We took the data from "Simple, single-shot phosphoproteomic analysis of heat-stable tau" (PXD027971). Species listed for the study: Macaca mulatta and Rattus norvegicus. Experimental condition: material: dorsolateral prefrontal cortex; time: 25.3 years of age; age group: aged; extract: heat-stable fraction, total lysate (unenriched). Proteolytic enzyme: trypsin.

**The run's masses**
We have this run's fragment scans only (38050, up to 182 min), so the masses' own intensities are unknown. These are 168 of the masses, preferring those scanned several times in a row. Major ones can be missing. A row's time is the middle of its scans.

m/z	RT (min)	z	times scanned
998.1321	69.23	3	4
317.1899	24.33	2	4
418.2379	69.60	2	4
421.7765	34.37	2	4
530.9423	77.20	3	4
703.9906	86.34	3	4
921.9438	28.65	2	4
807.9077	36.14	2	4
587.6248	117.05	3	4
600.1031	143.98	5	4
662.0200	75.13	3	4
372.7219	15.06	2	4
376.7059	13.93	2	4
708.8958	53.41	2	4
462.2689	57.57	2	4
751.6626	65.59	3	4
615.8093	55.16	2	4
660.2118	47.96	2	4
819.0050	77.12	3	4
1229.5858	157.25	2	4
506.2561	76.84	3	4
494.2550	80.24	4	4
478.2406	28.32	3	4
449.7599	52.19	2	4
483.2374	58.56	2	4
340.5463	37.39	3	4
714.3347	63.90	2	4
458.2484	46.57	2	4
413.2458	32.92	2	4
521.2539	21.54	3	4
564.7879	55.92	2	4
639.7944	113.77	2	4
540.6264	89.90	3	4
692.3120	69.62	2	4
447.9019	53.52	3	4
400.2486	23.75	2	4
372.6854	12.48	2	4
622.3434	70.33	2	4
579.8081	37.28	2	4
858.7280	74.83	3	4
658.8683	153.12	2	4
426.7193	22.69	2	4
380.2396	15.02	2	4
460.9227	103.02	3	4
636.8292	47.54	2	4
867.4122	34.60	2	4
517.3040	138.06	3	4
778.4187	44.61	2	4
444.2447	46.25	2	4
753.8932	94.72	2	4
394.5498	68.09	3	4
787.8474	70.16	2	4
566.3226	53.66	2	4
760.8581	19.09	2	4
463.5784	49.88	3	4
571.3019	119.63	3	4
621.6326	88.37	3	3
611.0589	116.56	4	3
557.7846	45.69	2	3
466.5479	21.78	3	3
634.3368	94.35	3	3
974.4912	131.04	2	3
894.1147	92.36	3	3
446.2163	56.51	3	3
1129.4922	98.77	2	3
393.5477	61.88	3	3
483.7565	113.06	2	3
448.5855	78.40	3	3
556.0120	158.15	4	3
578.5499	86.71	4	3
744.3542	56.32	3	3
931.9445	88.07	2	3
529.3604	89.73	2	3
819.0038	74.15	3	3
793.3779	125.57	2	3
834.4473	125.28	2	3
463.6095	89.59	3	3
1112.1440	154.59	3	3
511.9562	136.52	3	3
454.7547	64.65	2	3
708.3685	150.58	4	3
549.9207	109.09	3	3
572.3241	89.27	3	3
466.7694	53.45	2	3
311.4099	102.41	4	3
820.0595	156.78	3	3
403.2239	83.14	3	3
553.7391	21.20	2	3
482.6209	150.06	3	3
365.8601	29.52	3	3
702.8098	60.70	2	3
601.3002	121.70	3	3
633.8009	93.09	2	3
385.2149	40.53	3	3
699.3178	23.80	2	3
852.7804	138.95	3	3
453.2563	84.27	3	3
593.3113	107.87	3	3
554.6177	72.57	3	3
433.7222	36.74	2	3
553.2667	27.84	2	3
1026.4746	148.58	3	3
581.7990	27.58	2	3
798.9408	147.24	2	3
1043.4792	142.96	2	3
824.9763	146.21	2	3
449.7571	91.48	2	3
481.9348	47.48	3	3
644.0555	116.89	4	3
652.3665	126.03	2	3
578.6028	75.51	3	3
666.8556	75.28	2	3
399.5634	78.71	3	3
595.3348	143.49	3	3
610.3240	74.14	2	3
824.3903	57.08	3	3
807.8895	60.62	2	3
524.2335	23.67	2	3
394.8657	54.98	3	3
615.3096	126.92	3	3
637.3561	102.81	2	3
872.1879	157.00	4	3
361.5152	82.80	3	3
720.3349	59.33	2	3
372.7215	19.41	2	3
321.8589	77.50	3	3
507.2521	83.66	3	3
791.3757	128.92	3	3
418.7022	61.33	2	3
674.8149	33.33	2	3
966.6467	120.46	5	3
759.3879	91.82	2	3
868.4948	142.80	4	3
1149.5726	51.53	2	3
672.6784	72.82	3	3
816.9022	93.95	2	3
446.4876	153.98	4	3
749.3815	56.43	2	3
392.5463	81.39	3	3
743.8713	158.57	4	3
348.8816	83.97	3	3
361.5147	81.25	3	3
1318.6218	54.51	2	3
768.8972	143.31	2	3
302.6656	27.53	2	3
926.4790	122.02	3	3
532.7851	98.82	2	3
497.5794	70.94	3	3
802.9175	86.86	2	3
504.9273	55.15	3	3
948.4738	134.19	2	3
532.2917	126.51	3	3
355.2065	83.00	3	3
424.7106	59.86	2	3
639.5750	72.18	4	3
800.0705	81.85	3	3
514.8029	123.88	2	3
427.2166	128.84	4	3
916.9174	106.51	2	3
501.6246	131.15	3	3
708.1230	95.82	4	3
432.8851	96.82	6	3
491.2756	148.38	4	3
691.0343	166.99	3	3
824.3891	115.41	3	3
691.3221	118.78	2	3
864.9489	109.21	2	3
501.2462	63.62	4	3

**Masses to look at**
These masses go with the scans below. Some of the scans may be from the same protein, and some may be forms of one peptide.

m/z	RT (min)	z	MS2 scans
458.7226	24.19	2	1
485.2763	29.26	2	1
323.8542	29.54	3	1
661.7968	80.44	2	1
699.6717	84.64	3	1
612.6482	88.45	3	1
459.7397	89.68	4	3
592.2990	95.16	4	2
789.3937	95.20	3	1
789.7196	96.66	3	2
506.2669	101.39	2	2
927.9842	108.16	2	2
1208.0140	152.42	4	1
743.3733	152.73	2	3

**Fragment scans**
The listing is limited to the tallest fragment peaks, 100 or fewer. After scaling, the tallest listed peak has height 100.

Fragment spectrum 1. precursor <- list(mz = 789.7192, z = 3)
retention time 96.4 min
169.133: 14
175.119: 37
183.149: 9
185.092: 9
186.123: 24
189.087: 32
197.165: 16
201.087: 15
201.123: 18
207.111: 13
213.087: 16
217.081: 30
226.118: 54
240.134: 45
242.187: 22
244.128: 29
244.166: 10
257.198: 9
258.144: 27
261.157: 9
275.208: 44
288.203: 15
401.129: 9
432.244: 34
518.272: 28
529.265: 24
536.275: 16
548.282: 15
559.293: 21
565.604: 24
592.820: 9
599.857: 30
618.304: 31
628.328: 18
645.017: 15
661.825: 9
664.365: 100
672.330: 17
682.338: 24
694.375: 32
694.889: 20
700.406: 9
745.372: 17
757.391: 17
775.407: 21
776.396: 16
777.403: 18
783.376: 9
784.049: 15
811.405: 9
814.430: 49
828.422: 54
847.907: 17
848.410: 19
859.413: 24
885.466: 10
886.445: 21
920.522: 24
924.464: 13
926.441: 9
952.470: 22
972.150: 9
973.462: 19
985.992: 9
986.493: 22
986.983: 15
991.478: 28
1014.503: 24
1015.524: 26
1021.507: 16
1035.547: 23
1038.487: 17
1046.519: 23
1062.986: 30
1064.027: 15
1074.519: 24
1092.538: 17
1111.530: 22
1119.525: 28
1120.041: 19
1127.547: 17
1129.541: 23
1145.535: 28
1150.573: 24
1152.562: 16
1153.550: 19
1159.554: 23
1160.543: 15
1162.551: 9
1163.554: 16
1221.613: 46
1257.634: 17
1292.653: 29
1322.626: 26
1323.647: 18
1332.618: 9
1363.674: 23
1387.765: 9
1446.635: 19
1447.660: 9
Possible identities:
  LRTEGDGVYTLNN[Deamidated]EKQWTNK (confidence 0.35)
  LRTEGDGVYTLNNEKQ[Deamidated]WTNK (confidence 0.25)
  LRTEGDGVYTLN[Deamidated]NEKQWTNK (confidence 0.15)
  something else (confidence 0.25)
The doubt is over which residue is modified.
From: Peptidase S1 domain-containing protein (EGK_12957, G7NQN4), if the peptide is right
Fragments explained for the first candidate: {"y2": 261.16, "y4": 548.28, "y9": 1162.55, "y14 2+": 848.41, "y19 2+": 1127.55, "b3 2+": 186.12, "b6": 672.33, "b8": 828.42, "b9": 991.48, "b10": 1092.54, "y2-NH3": 244.13, "y9-NH3": 1145.54, "y10-H2O": 1257.63, "b8-NH3": 811.41, "b9-H2O": 973.46, "b10-H2O": 1074.52, "precursor-NH3 3+": 784.05}

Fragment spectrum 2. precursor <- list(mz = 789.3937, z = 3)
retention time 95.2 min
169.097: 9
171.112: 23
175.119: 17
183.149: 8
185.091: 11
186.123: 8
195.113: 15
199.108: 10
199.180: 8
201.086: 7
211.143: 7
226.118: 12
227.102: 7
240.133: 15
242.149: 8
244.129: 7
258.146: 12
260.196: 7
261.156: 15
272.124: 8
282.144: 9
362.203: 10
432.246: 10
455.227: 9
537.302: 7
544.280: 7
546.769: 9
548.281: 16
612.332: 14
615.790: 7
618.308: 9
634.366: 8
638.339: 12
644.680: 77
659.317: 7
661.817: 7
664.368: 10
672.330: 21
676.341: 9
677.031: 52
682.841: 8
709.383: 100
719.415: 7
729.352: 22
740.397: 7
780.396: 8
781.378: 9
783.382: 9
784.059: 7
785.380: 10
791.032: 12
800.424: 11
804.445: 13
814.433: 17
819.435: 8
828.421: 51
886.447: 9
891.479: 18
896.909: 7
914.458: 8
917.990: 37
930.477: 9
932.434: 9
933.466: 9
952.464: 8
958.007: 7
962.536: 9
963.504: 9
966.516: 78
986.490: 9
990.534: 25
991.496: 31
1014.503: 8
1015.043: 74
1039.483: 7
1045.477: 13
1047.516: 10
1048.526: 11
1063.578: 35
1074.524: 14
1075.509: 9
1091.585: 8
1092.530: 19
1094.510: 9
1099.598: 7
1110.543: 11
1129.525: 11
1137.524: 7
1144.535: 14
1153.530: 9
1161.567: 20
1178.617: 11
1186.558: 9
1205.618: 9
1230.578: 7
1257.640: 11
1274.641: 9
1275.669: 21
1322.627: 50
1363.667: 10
Possible identities:
  LRTEGDGVYTLNNEKQWTNK (confidence 0.99)
From: Peptidase S1 domain-containing protein (EGK_12957, G7NQN4)
Peaks accounted for: {"y2": 261.16, "y3": 362.20, "y4": 548.28, "y5": 676.34, "y6": 804.45, "y7": 933.47, "y8": 1047.52, "y9": 1161.57, "y10": 1274.64, "b3 2+": 186.12, "b6": 672.33, "b7": 729.35, "b8": 828.42, "b9": 991.50, "b10": 1092.53, "b10 2+": 546.77, "b11": 1205.62, "b19 2+": 1110.54, "y2-NH3": 244.13, "y5-NH3": 659.32, "y9-NH3": 1144.54, "y10-NH3": 1257.64, "b10-H2O": 1074.52, "b10-NH3": 1075.51, "a8": 800.42, "precursor-H2O 3+": 783.38, "DGV internal": 272.12, "y8 iso1": 1048.53}

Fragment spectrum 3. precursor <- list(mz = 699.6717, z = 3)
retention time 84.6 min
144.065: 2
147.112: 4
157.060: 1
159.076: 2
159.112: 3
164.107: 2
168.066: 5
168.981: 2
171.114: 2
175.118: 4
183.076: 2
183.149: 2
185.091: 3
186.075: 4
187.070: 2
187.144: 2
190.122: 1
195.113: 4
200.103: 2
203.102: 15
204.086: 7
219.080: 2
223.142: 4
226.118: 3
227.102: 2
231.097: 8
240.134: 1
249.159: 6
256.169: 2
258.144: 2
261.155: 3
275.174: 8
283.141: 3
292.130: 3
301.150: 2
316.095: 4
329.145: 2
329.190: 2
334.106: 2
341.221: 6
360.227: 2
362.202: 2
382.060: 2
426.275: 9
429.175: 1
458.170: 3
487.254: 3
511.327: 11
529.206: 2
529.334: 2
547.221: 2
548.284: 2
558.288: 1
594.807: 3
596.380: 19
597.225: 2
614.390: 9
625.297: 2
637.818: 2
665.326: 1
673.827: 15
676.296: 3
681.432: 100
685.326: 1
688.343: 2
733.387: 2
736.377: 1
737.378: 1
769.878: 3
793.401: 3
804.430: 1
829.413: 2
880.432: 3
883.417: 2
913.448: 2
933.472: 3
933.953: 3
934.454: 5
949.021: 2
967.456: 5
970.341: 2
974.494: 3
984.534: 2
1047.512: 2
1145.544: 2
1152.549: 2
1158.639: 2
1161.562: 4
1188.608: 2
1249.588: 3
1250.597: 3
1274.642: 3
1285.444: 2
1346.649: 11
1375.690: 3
Relative to scan 2, this peptide measures about 269.17 Da lighter. Recurring here: scan 2's y2, y3, y4, y6, y7, y8, y9 and y10.
Possible identities:
  TEGDGVYTLNNEKQWTNK (confidence 0.90)
From: Peptidase S1 domain-containing protein (EGK_12957, G7NQN4)
Peaks accounted for: {"y1": 147.11, "y2": 261.16, "y3": 362.20, "y4": 548.28, "y6": 804.43, "y7": 933.47, "y8": 1047.51, "y9": 1161.56, "y10": 1274.64, "y10 2+": 637.82, "y11": 1375.69, "y11 2+": 688.34, "y12 2+": 769.88, "y16 2+": 933.95, "b2": 231.10, "a2": 203.10, "y16 2+ iso1": 934.45}

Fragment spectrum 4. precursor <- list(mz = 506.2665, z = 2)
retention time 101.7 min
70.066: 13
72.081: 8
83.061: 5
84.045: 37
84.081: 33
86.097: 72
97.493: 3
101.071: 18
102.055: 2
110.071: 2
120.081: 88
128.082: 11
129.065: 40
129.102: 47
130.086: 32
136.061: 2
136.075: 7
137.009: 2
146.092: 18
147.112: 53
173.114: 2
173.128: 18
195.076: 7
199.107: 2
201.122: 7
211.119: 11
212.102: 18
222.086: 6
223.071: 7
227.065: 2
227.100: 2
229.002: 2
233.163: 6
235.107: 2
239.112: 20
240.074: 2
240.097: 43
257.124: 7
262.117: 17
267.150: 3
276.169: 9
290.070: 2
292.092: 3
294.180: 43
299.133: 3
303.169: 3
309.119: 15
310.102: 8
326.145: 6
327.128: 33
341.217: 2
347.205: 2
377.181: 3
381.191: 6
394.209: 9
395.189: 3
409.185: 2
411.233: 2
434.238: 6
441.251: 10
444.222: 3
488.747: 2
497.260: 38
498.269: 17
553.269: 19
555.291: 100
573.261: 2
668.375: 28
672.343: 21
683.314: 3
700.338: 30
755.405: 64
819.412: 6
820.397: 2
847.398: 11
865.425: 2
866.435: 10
Possible identities:
  QQSLGGFFK (confidence 0.99)
From: Brain enriched myelin associated protein 1 (BCAS1, A0A5F8A9E1)
Peaks accounted for: {"y1": 147.11, "y2": 294.18, "y3": 441.25, "y4": 498.27, "y5": 555.29, "y6": 668.38, "y7": 755.41, "b2": 257.12, "b8": 865.43, "y1-H2O": 129.10, "y1-NH3": 130.09, "y2-H2O": 276.17, "y8-NH3": 866.44, "b2-H2O": 239.11, "b2-NH3": 240.10, "b3-H2O": 326.15, "b3-NH3": 327.13, "b6-H2O": 553.27, "b7-H2O": 700.34, "a1": 101.07, "precursor-H2O 2+": 497.26, "SL-CO internal": 173.13, "SL internal": 201.12, "GGF internal": 262.12, "GGFF internal": 409.19, "imm. Q-NH3": 84.05, "imm. K-NH3": 84.08, "imm. L/I": 86.10, "imm. F": 120.08}

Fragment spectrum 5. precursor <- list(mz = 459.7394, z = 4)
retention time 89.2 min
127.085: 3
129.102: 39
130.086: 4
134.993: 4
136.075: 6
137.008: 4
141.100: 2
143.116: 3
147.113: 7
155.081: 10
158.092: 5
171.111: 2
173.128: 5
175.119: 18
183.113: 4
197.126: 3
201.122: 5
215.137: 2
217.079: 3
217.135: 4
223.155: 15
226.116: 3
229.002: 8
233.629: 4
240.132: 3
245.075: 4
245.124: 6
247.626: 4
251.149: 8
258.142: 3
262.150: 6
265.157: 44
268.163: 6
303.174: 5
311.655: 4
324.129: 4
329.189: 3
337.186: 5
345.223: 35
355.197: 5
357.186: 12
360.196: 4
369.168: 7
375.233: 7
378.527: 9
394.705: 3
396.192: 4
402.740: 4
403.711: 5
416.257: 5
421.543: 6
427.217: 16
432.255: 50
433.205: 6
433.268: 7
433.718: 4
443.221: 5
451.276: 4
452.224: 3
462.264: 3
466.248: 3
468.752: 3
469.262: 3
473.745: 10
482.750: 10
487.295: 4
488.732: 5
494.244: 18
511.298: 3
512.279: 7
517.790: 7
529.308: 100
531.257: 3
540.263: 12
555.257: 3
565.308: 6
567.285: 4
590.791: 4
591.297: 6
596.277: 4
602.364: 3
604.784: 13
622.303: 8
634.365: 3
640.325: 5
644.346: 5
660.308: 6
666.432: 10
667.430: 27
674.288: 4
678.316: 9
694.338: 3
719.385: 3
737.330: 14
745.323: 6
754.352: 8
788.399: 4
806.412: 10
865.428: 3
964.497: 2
Possible identities:
  RAEHQDKVDEVPGLSR (confidence 0.99)
From: Brain enriched myelin associated protein 1 (BCAS1, A0A5F8A9E1)
Peaks accounted for: {"y1": 175.12, "y2": 262.15, "y3": 375.23, "y4": 432.26, "y5": 529.31, "y5 2+": 265.16, "b3": 357.19, "b4": 494.24, "b4 2+": 247.63, "b5": 622.30, "b5 2+": 311.66, "b6": 737.33, "b6 2+": 369.17, "b7": 865.43, "b8": 964.50, "b8 2+": 482.75, "b9 2+": 540.26, "b10 2+": 604.78, "y1-NH3": 158.09, "y2-NH3": 245.12, "y5-H2O": 511.30, "y5-NH3": 512.28, "b8-H2O 2+": 473.75, "b9-H2O 2+": 531.26, "b12-NH3 2+": 694.34, "a3": 329.19, "a4": 466.25, "PG-CO internal": 127.09, "GL-CO internal": 143.12, "PG internal": 155.08, "GL internal": 171.11, "LS-CO internal": 173.13, "LS-H2O internal": 183.11, "VP internal": 197.13, "LS internal": 201.12, "DE-CO internal": 217.08, "GLS-H2O internal": 240.13, "DE internal": 245.08, "GLS internal": 258.14, "PGL internal": 268.16, "PGLS internal": 355.20}

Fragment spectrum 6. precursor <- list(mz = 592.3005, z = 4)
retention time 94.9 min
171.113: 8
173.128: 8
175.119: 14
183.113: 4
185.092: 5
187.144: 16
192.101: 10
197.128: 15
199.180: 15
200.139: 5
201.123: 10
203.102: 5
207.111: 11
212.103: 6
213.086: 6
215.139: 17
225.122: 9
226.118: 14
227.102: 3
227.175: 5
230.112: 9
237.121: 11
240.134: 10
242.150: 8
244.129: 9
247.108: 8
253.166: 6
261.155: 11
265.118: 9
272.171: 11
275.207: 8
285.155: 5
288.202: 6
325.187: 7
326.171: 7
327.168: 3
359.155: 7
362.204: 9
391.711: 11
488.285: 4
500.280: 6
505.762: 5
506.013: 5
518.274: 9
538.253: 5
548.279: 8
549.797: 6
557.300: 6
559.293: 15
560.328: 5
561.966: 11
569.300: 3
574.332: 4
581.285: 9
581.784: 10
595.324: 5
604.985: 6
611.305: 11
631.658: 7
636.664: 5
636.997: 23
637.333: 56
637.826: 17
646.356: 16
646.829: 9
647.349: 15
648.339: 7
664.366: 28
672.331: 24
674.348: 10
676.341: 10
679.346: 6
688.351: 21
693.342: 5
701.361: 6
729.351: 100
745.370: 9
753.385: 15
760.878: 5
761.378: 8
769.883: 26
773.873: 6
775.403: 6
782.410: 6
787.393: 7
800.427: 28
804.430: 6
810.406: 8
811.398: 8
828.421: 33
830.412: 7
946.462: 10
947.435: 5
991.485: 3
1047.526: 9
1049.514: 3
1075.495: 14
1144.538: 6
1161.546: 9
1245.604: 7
The same neutral mass as scan 2, at another charge and at about the same time. The peaks in common include that scan's b8, b9, y2, y3, y4, y5, y6 and y8.
Possible identities:
  LRTEGDGVYTLNNEKQWTNK (confidence 0.99)
From: Peptidase S1 domain-containing protein (EGK_12957, G7NQN4)
Peaks accounted for: {"y2": 261.16, "y3": 362.20, "y4": 548.28, "y5": 676.34, "y6": 804.43, "y8": 1047.53, "y9 2+": 581.29, "y10 2+": 637.83, "y11 2+": 688.35, "y12 2+": 769.88, "b4": 500.28, "b5": 557.30, "b6": 672.33, "b7": 729.35, "b8": 828.42, "b9": 991.49, "y2-NH3": 244.13, "y9-NH3": 1144.54, "y11-H2O 2+": 679.35, "y12-H2O 2+": 760.88, "y12-NH3 2+": 761.38, "b2-NH3": 253.17, "b8-H2O": 810.41, "b8-NH3": 811.40, "b10-NH3": 1075.50, "b10-NH3 2+": 538.25, "a7": 701.36, "a8": 800.43, "y9 2+ iso1": 581.78}

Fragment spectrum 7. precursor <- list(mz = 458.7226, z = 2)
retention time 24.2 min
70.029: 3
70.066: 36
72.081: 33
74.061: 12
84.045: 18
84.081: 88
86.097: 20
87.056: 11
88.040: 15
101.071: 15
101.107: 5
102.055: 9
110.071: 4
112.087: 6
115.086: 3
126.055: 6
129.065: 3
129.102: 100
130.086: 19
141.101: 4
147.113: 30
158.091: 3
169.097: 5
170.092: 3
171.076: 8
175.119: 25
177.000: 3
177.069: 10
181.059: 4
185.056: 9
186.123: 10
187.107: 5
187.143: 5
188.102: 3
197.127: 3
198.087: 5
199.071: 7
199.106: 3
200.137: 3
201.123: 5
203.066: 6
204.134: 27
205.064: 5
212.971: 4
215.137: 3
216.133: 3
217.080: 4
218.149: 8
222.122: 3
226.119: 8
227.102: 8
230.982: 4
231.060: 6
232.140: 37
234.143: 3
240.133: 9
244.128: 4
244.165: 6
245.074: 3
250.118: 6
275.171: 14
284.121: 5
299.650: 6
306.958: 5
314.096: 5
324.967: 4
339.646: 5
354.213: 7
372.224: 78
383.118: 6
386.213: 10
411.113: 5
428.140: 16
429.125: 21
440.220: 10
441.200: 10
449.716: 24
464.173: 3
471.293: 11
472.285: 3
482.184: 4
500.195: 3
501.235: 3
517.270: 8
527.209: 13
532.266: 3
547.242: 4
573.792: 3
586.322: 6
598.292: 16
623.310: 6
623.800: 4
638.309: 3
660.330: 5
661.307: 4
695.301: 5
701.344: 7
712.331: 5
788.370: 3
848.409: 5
Possible identities:
  QSDDVPAGK (confidence 0.99)
From: Brain enriched myelin associated protein 1 (BCAS1, A0A5F8A9E1)
Peaks accounted for: {"y1": 147.11, "y2": 204.13, "y3": 275.17, "y4": 372.22, "y5": 471.29, "y6": 586.32, "y7": 701.34, "y8": 788.37, "y1-H2O": 129.10, "y1-NH3": 130.09, "y2-H2O": 186.12, "y2-NH3": 187.11, "y4-H2O": 354.21, "b2-H2O": 198.09, "b2-NH3": 199.07, "b3-NH3": 314.10, "b4-H2O": 428.14, "b4-NH3": 429.13, "b5-H2O": 527.21, "b7-H2O": 695.30, "a1": 101.07, "a2": 188.10, "precursor-H2O 2+": 449.72, "PAG internal": 226.12, "imm. P": 70.07, "imm. V": 72.08, "imm. Q-NH3": 84.05, "imm. K-NH3": 84.08, "imm. D": 88.04, "imm. K": 101.11}

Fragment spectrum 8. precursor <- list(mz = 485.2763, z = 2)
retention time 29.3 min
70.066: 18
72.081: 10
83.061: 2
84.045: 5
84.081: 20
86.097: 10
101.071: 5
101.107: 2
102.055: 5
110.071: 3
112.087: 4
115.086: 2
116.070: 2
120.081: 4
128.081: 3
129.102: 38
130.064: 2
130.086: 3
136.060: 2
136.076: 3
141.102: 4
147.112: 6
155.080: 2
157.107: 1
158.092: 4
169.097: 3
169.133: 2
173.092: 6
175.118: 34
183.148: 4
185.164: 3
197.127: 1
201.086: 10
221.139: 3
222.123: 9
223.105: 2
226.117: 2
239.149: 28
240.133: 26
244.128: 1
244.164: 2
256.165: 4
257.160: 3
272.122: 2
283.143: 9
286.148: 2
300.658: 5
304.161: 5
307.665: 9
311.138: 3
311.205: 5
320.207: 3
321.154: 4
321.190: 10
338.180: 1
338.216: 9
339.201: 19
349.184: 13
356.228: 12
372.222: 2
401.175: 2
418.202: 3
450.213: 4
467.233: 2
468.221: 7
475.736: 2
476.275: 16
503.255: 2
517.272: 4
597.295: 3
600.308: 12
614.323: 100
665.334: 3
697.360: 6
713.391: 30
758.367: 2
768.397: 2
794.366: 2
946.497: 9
Possible identities:
  QKVPVNER (confidence 0.99)
From: Peptidase S1 domain-containing protein (EGK_12957, G7NQN4)
Peaks accounted for: {"y1": 175.12, "y2": 304.16, "y3": 418.20, "y4": 517.27, "y5": 614.32, "y5 2+": 307.67, "y6": 713.39, "b2": 257.16, "b3": 356.23, "y1-H2O": 157.11, "y1-NH3": 158.09, "y2-H2O": 286.15, "y3-NH3": 401.18, "y5-NH3": 597.30, "b2-H2O": 239.15, "b2-NH3": 240.13, "b3-H2O": 338.22, "b3-NH3": 339.20, "a1": 101.07, "precursor-H2O 2+": 476.28, "VP-CO internal": 169.13, "VP internal": 197.13, "imm. P": 70.07, "imm. V": 72.08, "imm. E-H2O": 84.05, "imm. K-NH3": 84.08, "imm. K": 101.11, "imm. E": 102.06, "imm. R-NH3": 112.09}

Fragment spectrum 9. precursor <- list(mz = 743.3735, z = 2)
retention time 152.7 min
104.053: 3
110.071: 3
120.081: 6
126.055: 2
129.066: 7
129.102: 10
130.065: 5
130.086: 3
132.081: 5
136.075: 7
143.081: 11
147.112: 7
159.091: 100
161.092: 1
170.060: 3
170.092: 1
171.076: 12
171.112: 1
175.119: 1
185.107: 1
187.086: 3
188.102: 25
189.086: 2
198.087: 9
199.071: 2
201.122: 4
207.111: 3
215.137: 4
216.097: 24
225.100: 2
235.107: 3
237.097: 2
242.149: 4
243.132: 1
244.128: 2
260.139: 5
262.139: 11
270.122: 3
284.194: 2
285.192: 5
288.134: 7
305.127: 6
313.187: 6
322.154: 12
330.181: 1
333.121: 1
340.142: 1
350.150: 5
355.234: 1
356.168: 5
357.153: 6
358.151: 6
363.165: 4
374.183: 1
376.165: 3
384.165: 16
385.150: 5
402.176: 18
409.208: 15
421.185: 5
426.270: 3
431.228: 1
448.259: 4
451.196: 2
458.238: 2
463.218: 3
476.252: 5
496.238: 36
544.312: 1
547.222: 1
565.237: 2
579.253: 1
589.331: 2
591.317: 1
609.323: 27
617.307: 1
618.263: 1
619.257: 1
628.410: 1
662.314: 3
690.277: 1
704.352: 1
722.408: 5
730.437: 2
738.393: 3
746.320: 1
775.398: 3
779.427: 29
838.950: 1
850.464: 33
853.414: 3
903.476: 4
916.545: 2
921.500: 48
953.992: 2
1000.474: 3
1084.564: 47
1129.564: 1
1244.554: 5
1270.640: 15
Possible identities:
  NTWYAAGILSFDK (confidence 0.99)
From: Peptidase S1 domain-containing protein (EGK_12957, G7NQN4)
Peaks accounted for: {"y1": 147.11, "y2": 262.14, "y3": 409.21, "y4": 496.24, "y5": 609.32, "y6": 722.41, "y7": 779.43, "y8": 850.46, "y9": 921.50, "y10": 1084.56, "y11": 1270.64, "b2": 216.10, "b3": 402.18, "b4": 565.24, "y1-H2O": 129.10, "y1-NH3": 130.09, "y2-H2O": 244.13, "y5-H2O": 591.32, "b2-H2O": 198.09, "b2-NH3": 199.07, "b3-H2O": 384.17, "b3-NH3": 385.15, "b5-H2O": 618.26, "b7-H2O": 746.32, "a2": 188.10, "a3": 374.18, "AG internal": 129.07, "AA internal": 143.08, "GI internal": 171.11, "LS internal": 201.12, "YA-CO internal": 207.11, "YA internal": 235.11, "AGI internal": 242.15, "TW-CO internal": 260.14, "TW-H2O internal": 270.12, "GIL internal": 284.19, "TW internal": 288.13, "AAGI internal": 313.19, "WY-CO internal": 322.15, "WY internal": 350.15, "AGIL internal": 355.23, "YAAG internal": 363.17, "WYA internal": 421.19, "TWY internal": 451.20, "LSFD internal": 463.22, "imm. F": 120.08, "imm. Y": 136.08, "imm. W": 159.09}

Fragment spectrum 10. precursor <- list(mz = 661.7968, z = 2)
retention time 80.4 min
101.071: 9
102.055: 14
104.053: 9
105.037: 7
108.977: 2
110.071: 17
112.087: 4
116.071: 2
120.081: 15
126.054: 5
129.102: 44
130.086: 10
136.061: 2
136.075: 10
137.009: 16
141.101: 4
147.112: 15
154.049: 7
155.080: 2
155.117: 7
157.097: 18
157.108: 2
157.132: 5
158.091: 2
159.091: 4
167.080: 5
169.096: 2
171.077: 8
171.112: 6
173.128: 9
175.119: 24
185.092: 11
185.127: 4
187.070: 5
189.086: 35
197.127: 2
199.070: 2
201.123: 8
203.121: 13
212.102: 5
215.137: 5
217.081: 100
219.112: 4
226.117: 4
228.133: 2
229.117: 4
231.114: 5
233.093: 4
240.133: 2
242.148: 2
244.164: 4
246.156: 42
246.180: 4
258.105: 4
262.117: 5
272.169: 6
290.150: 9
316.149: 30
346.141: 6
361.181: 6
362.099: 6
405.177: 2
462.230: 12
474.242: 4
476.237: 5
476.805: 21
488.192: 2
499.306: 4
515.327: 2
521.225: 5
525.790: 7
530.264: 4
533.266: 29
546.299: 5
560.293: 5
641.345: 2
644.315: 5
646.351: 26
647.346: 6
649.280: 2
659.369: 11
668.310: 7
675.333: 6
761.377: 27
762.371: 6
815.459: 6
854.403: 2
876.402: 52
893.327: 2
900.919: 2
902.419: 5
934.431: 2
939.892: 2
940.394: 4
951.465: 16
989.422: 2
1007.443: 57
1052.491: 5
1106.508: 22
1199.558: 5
Possible identities:
  SEVMDDLATDAR (confidence 0.99)
From: Sulfhydryl oxidase (GFER, A0A5F8AKU0)
Peaks accounted for: {"y1": 175.12, "y2": 246.16, "y3": 361.18, "y4": 462.23, "y5": 533.27, "y6": 646.35, "y7": 761.38, "y8": 876.40, "y9": 1007.44, "y10": 1106.51, "b2": 217.08, "b3": 316.15, "y1-H2O": 157.11, "y1-NH3": 158.09, "b2-H2O": 199.07, "a2": 189.09, "LA-CO internal": 157.13, "LA internal": 185.13, "DA internal": 187.07, "EV-CO internal": 201.12, "VM-CO internal": 203.12, "EV internal": 229.12, "VM internal": 231.11, "VMD internal": 346.14, "MDD internal": 362.10, "imm. E": 102.06, "imm. M": 104.05, "imm. R-NH3": 112.09}

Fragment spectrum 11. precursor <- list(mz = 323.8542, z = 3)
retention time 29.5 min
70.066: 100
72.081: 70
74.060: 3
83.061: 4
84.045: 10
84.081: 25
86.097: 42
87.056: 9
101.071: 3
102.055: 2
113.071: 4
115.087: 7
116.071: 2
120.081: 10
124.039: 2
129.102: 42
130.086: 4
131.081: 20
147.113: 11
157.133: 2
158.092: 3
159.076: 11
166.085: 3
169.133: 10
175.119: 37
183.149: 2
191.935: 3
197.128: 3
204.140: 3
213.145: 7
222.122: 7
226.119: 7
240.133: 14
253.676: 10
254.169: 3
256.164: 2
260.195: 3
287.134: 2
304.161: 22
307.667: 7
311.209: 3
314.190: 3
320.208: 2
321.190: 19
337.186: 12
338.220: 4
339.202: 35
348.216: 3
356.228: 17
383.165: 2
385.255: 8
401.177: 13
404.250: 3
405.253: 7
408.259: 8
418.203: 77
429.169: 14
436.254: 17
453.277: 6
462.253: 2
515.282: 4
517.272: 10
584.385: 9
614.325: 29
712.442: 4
Same neutral mass as scan 8, in a different charge state and at about the same time. Recurring here: that scan's b3, y1, y2, y3, y4, y5 and y5 2+.
Possible identities:
  QKVPVNER (confidence 0.99)
From: Peptidase S1 domain-containing protein (EGK_12957, G7NQN4)
Peaks accounted for: {"y1": 175.12, "y2": 304.16, "y3": 418.20, "y4": 517.27, "y5": 614.33, "y5 2+": 307.67, "b3": 356.23, "b4": 453.28, "y1-NH3": 158.09, "y2-NH3": 287.13, "y3-NH3": 401.18, "b2-NH3": 240.13, "b2-H2O 2+": 120.08, "b3-H2O": 338.22, "b3-NH3": 339.20, "b4-NH3": 436.25, "a1": 101.07, "VP-CO internal": 169.13, "VP internal": 197.13, "imm. P": 70.07, "imm. V": 72.08, "imm. E-H2O": 84.05, "imm. K-NH3": 84.08, "imm. N": 87.06, "imm. E": 102.06}

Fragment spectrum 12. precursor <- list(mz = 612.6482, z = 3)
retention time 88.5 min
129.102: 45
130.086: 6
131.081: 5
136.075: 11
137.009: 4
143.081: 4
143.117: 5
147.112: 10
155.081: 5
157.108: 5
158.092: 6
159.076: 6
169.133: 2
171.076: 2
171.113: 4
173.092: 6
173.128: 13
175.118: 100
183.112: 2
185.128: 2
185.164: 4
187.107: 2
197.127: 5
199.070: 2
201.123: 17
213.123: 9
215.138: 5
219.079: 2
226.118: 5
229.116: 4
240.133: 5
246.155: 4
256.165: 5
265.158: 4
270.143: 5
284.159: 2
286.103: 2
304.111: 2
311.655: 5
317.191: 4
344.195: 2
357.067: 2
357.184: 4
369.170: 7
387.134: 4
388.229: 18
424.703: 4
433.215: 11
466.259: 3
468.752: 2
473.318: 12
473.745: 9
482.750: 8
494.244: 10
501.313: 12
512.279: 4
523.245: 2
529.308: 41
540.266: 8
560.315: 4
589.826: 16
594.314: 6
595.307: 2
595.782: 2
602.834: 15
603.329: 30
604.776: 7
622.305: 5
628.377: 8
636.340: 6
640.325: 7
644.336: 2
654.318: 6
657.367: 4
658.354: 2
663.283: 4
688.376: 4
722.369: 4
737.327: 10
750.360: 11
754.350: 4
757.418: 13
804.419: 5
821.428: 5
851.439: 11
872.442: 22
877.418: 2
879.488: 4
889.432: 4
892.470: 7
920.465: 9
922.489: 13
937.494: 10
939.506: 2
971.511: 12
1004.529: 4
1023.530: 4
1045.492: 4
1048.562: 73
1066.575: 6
Same neutral mass as scan 5, at another charge. The peaks in common include scan 5's b6, b6 2+, b8 2+, b9 2+, b10 2+, y1, y5 and y5 2+.
Possible identities:
  RAEHQDKVDEVPGLSR (confidence 0.99)
From: Brain enriched myelin associated protein 1 (BCAS1, A0A5F8A9E1)
Peaks accounted for: {"y1": 175.12, "y5": 529.31, "y5 2+": 265.16, "y6": 628.38, "y7": 757.42, "y8": 872.44, "y9": 971.51, "b3": 357.18, "b4": 494.24, "b5": 622.31, "b5 2+": 311.66, "b6": 737.33, "b6 2+": 369.17, "b7 2+": 433.22, "b8 2+": 482.75, "b9 2+": 540.27, "b10 2+": 604.78, "b11 2+": 654.32, "y1-H2O": 157.11, "y1-NH3": 158.09, "y5-NH3": 512.28, "b7-NH3 2+": 424.70, "b8-H2O 2+": 473.75, "b10-H2O 2+": 595.78}

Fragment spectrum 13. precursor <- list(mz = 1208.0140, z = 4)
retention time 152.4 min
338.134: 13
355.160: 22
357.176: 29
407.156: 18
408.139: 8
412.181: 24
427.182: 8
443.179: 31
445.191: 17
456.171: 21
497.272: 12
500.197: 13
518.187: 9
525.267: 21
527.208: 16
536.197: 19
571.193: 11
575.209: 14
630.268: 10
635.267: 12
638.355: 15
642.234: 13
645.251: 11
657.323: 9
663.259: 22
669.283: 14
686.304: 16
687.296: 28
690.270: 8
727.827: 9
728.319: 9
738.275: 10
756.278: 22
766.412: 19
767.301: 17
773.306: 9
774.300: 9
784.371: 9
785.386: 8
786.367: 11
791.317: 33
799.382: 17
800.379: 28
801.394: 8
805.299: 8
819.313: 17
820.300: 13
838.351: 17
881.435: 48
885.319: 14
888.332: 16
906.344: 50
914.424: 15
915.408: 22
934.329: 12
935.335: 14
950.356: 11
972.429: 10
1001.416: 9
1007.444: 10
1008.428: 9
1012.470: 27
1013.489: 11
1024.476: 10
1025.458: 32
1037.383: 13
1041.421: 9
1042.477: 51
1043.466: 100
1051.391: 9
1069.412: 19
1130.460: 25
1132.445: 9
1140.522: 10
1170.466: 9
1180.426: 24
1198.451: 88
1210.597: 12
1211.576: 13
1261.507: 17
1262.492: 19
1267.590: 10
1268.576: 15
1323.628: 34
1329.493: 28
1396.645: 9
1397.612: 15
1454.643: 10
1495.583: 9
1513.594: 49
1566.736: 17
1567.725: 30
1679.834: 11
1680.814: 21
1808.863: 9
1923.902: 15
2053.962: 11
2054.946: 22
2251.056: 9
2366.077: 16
Possible identities:
  EDDVGWDWDHLFTEVS[Phospho]S[Phospho]EVLTEWDPLQTEKEDPAGQARHT via the M+1 peak (confidence 0.20)
  EDDVGWDWDHLFT[Phospho]EVS[Phospho]SEVLTEWDPLQTEKEDPAGQARHT via the M+1 peak (confidence 0.15)
  EDDVGWDWDHLFT[Phospho]EVSS[Phospho]EVLTEWDPLQTEKEDPAGQARHT via the M+1 peak (confidence 0.15)
  something else (confidence 0.50)
The doubt is over which residue is modified.
From: Intraflagellar transport 43 (IFT43, H9FPF8), if the peptide is right
Fragments explained for the first candidate: {"y14": 1567.73, "y14 2+": 784.37, "y15": 1680.81, "y21 2+": 1211.58}

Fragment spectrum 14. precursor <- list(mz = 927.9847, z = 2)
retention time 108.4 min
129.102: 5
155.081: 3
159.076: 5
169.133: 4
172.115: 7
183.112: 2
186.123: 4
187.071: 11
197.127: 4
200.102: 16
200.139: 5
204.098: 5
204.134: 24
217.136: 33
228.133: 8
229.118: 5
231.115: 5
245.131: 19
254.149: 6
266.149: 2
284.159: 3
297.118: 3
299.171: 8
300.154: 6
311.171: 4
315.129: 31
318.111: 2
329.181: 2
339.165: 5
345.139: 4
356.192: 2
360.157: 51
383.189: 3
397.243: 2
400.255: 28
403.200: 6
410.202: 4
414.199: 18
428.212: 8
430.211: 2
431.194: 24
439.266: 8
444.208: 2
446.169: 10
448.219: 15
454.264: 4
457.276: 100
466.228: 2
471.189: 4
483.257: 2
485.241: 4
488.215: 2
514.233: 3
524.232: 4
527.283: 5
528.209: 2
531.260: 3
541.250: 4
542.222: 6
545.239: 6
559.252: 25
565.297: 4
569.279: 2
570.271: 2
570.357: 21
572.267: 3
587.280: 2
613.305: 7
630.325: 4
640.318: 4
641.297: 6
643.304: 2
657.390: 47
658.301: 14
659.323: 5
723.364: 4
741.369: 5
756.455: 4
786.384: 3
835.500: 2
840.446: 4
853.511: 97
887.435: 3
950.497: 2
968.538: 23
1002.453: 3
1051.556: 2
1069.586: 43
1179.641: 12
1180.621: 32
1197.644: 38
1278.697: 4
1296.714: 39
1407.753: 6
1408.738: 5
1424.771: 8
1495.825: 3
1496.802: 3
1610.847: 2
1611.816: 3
Possible identities:
  MLDAQVQTDPVSIGPVGK (confidence 0.99)
From: Brain enriched myelin associated protein 1 (BCAS1, A0A5F8A9E1)
Peaks accounted for: {"y2": 204.13, "y4": 400.26, "y5": 457.28, "y6": 570.36, "y7": 657.39, "y8": 756.46, "y9": 853.51, "y10": 968.54, "y11": 1069.59, "y12": 1197.64, "y13": 1296.71, "y14": 1424.77, "y16": 1610.85, "b2": 245.13, "b3": 360.16, "b4": 431.19, "b5": 559.25, "b7": 786.38, "b9": 1002.45, "y1-H2O": 129.10, "y2-H2O": 186.12, "y9-H2O": 835.50, "y12-H2O": 1179.64, "y12-NH3": 1180.62, "y13-H2O": 1278.70, "y14-NH3": 1407.75, "b5-NH3": 542.22, "b6-NH3": 641.30, "a2": 217.14, "a4": 403.20, "a5": 531.26, "GP internal": 155.08, "DA-CO internal": 159.08, "PV-CO internal": 169.13, "DA internal": 187.07, "PV internal": 197.13, "AQ internal": 200.10, "QV-CO internal": 200.14, "QV internal": 228.13, "LD internal": 229.12, "GPV internal": 254.15, "PVS-H2O internal": 266.15, "PVS internal": 284.16, "AQV internal": 299.17, "LDA internal": 300.15, "GPVG internal": 311.17, "DAQ internal": 315.13, "VQT internal": 329.18, "QTD internal": 345.14, "QVQ internal": 356.19, "PVSI internal": 397.24, "DAQV internal": 414.20, "LDAQ internal": 428.21, "VQTD internal": 444.21, "PVSIG internal": 454.26}

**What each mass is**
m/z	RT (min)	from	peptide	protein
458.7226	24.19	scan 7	QSDDVPAGK	BCAS1
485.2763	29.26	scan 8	QKVPVNER	Peptidase S1 domain-containing protein (G7NQN4)
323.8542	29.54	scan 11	QKVPVNER	Peptidase S1 domain-containing protein (G7NQN4)
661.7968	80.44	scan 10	SEVMDDLATDAR	GFER
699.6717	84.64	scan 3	TEGDGVYTLNNEKQWTNK	Peptidase S1 domain-containing protein (G7NQN4)
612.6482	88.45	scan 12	RAEHQDKVDEVPGLSR	BCAS1
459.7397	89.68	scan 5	RAEHQDKVDEVPGLSR	BCAS1
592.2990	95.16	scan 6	LRTEGDGVYTLNNEKQWTNK	Peptidase S1 domain-containing protein (G7NQN4)
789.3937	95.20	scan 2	LRTEGDGVYTLNNEKQWTNK	Peptidase S1 domain-containing protein (G7NQN4)
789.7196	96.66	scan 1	LRTEGDGVYTLNN[Deamidated]EKQWTNK (only a guess)	Peptidase S1 domain-containing protein (G7NQN4), if the peptide is right
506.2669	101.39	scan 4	QQSLGGFFK	BCAS1
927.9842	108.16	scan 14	MLDAQVQTDPVSIGPVGK	BCAS1
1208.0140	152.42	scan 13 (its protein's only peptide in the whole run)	EDDVGWDWDHLFTEVS[Phospho]S[Phospho]EVLTEWDPLQTEKEDPAGQARHT via the M+1 peak (only a guess)	IFT43, if the peptide is right (rests on one peptide)
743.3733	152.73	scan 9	NTWYAAGILSFDK	Peptidase S1 domain-containing protein (G7NQN4)

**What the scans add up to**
- Scans 2, 3, 6, 8, 9 and 11: 4 peptides of Peptidase S1 domain-containing protein (EGK_12957, G7NQN4). These scans cover residues 98-117, 235-242 and 348-360 of its 387 residues. Scan 1 may belong here too.
- Scans 4, 5, 7, 12 and 14: 4 peptides of Brain enriched myelin associated protein 1 (BCAS1, A0A5F8A9E1). These scans cover residues 217-241, 595-603 and 610-627 of its 650 residues.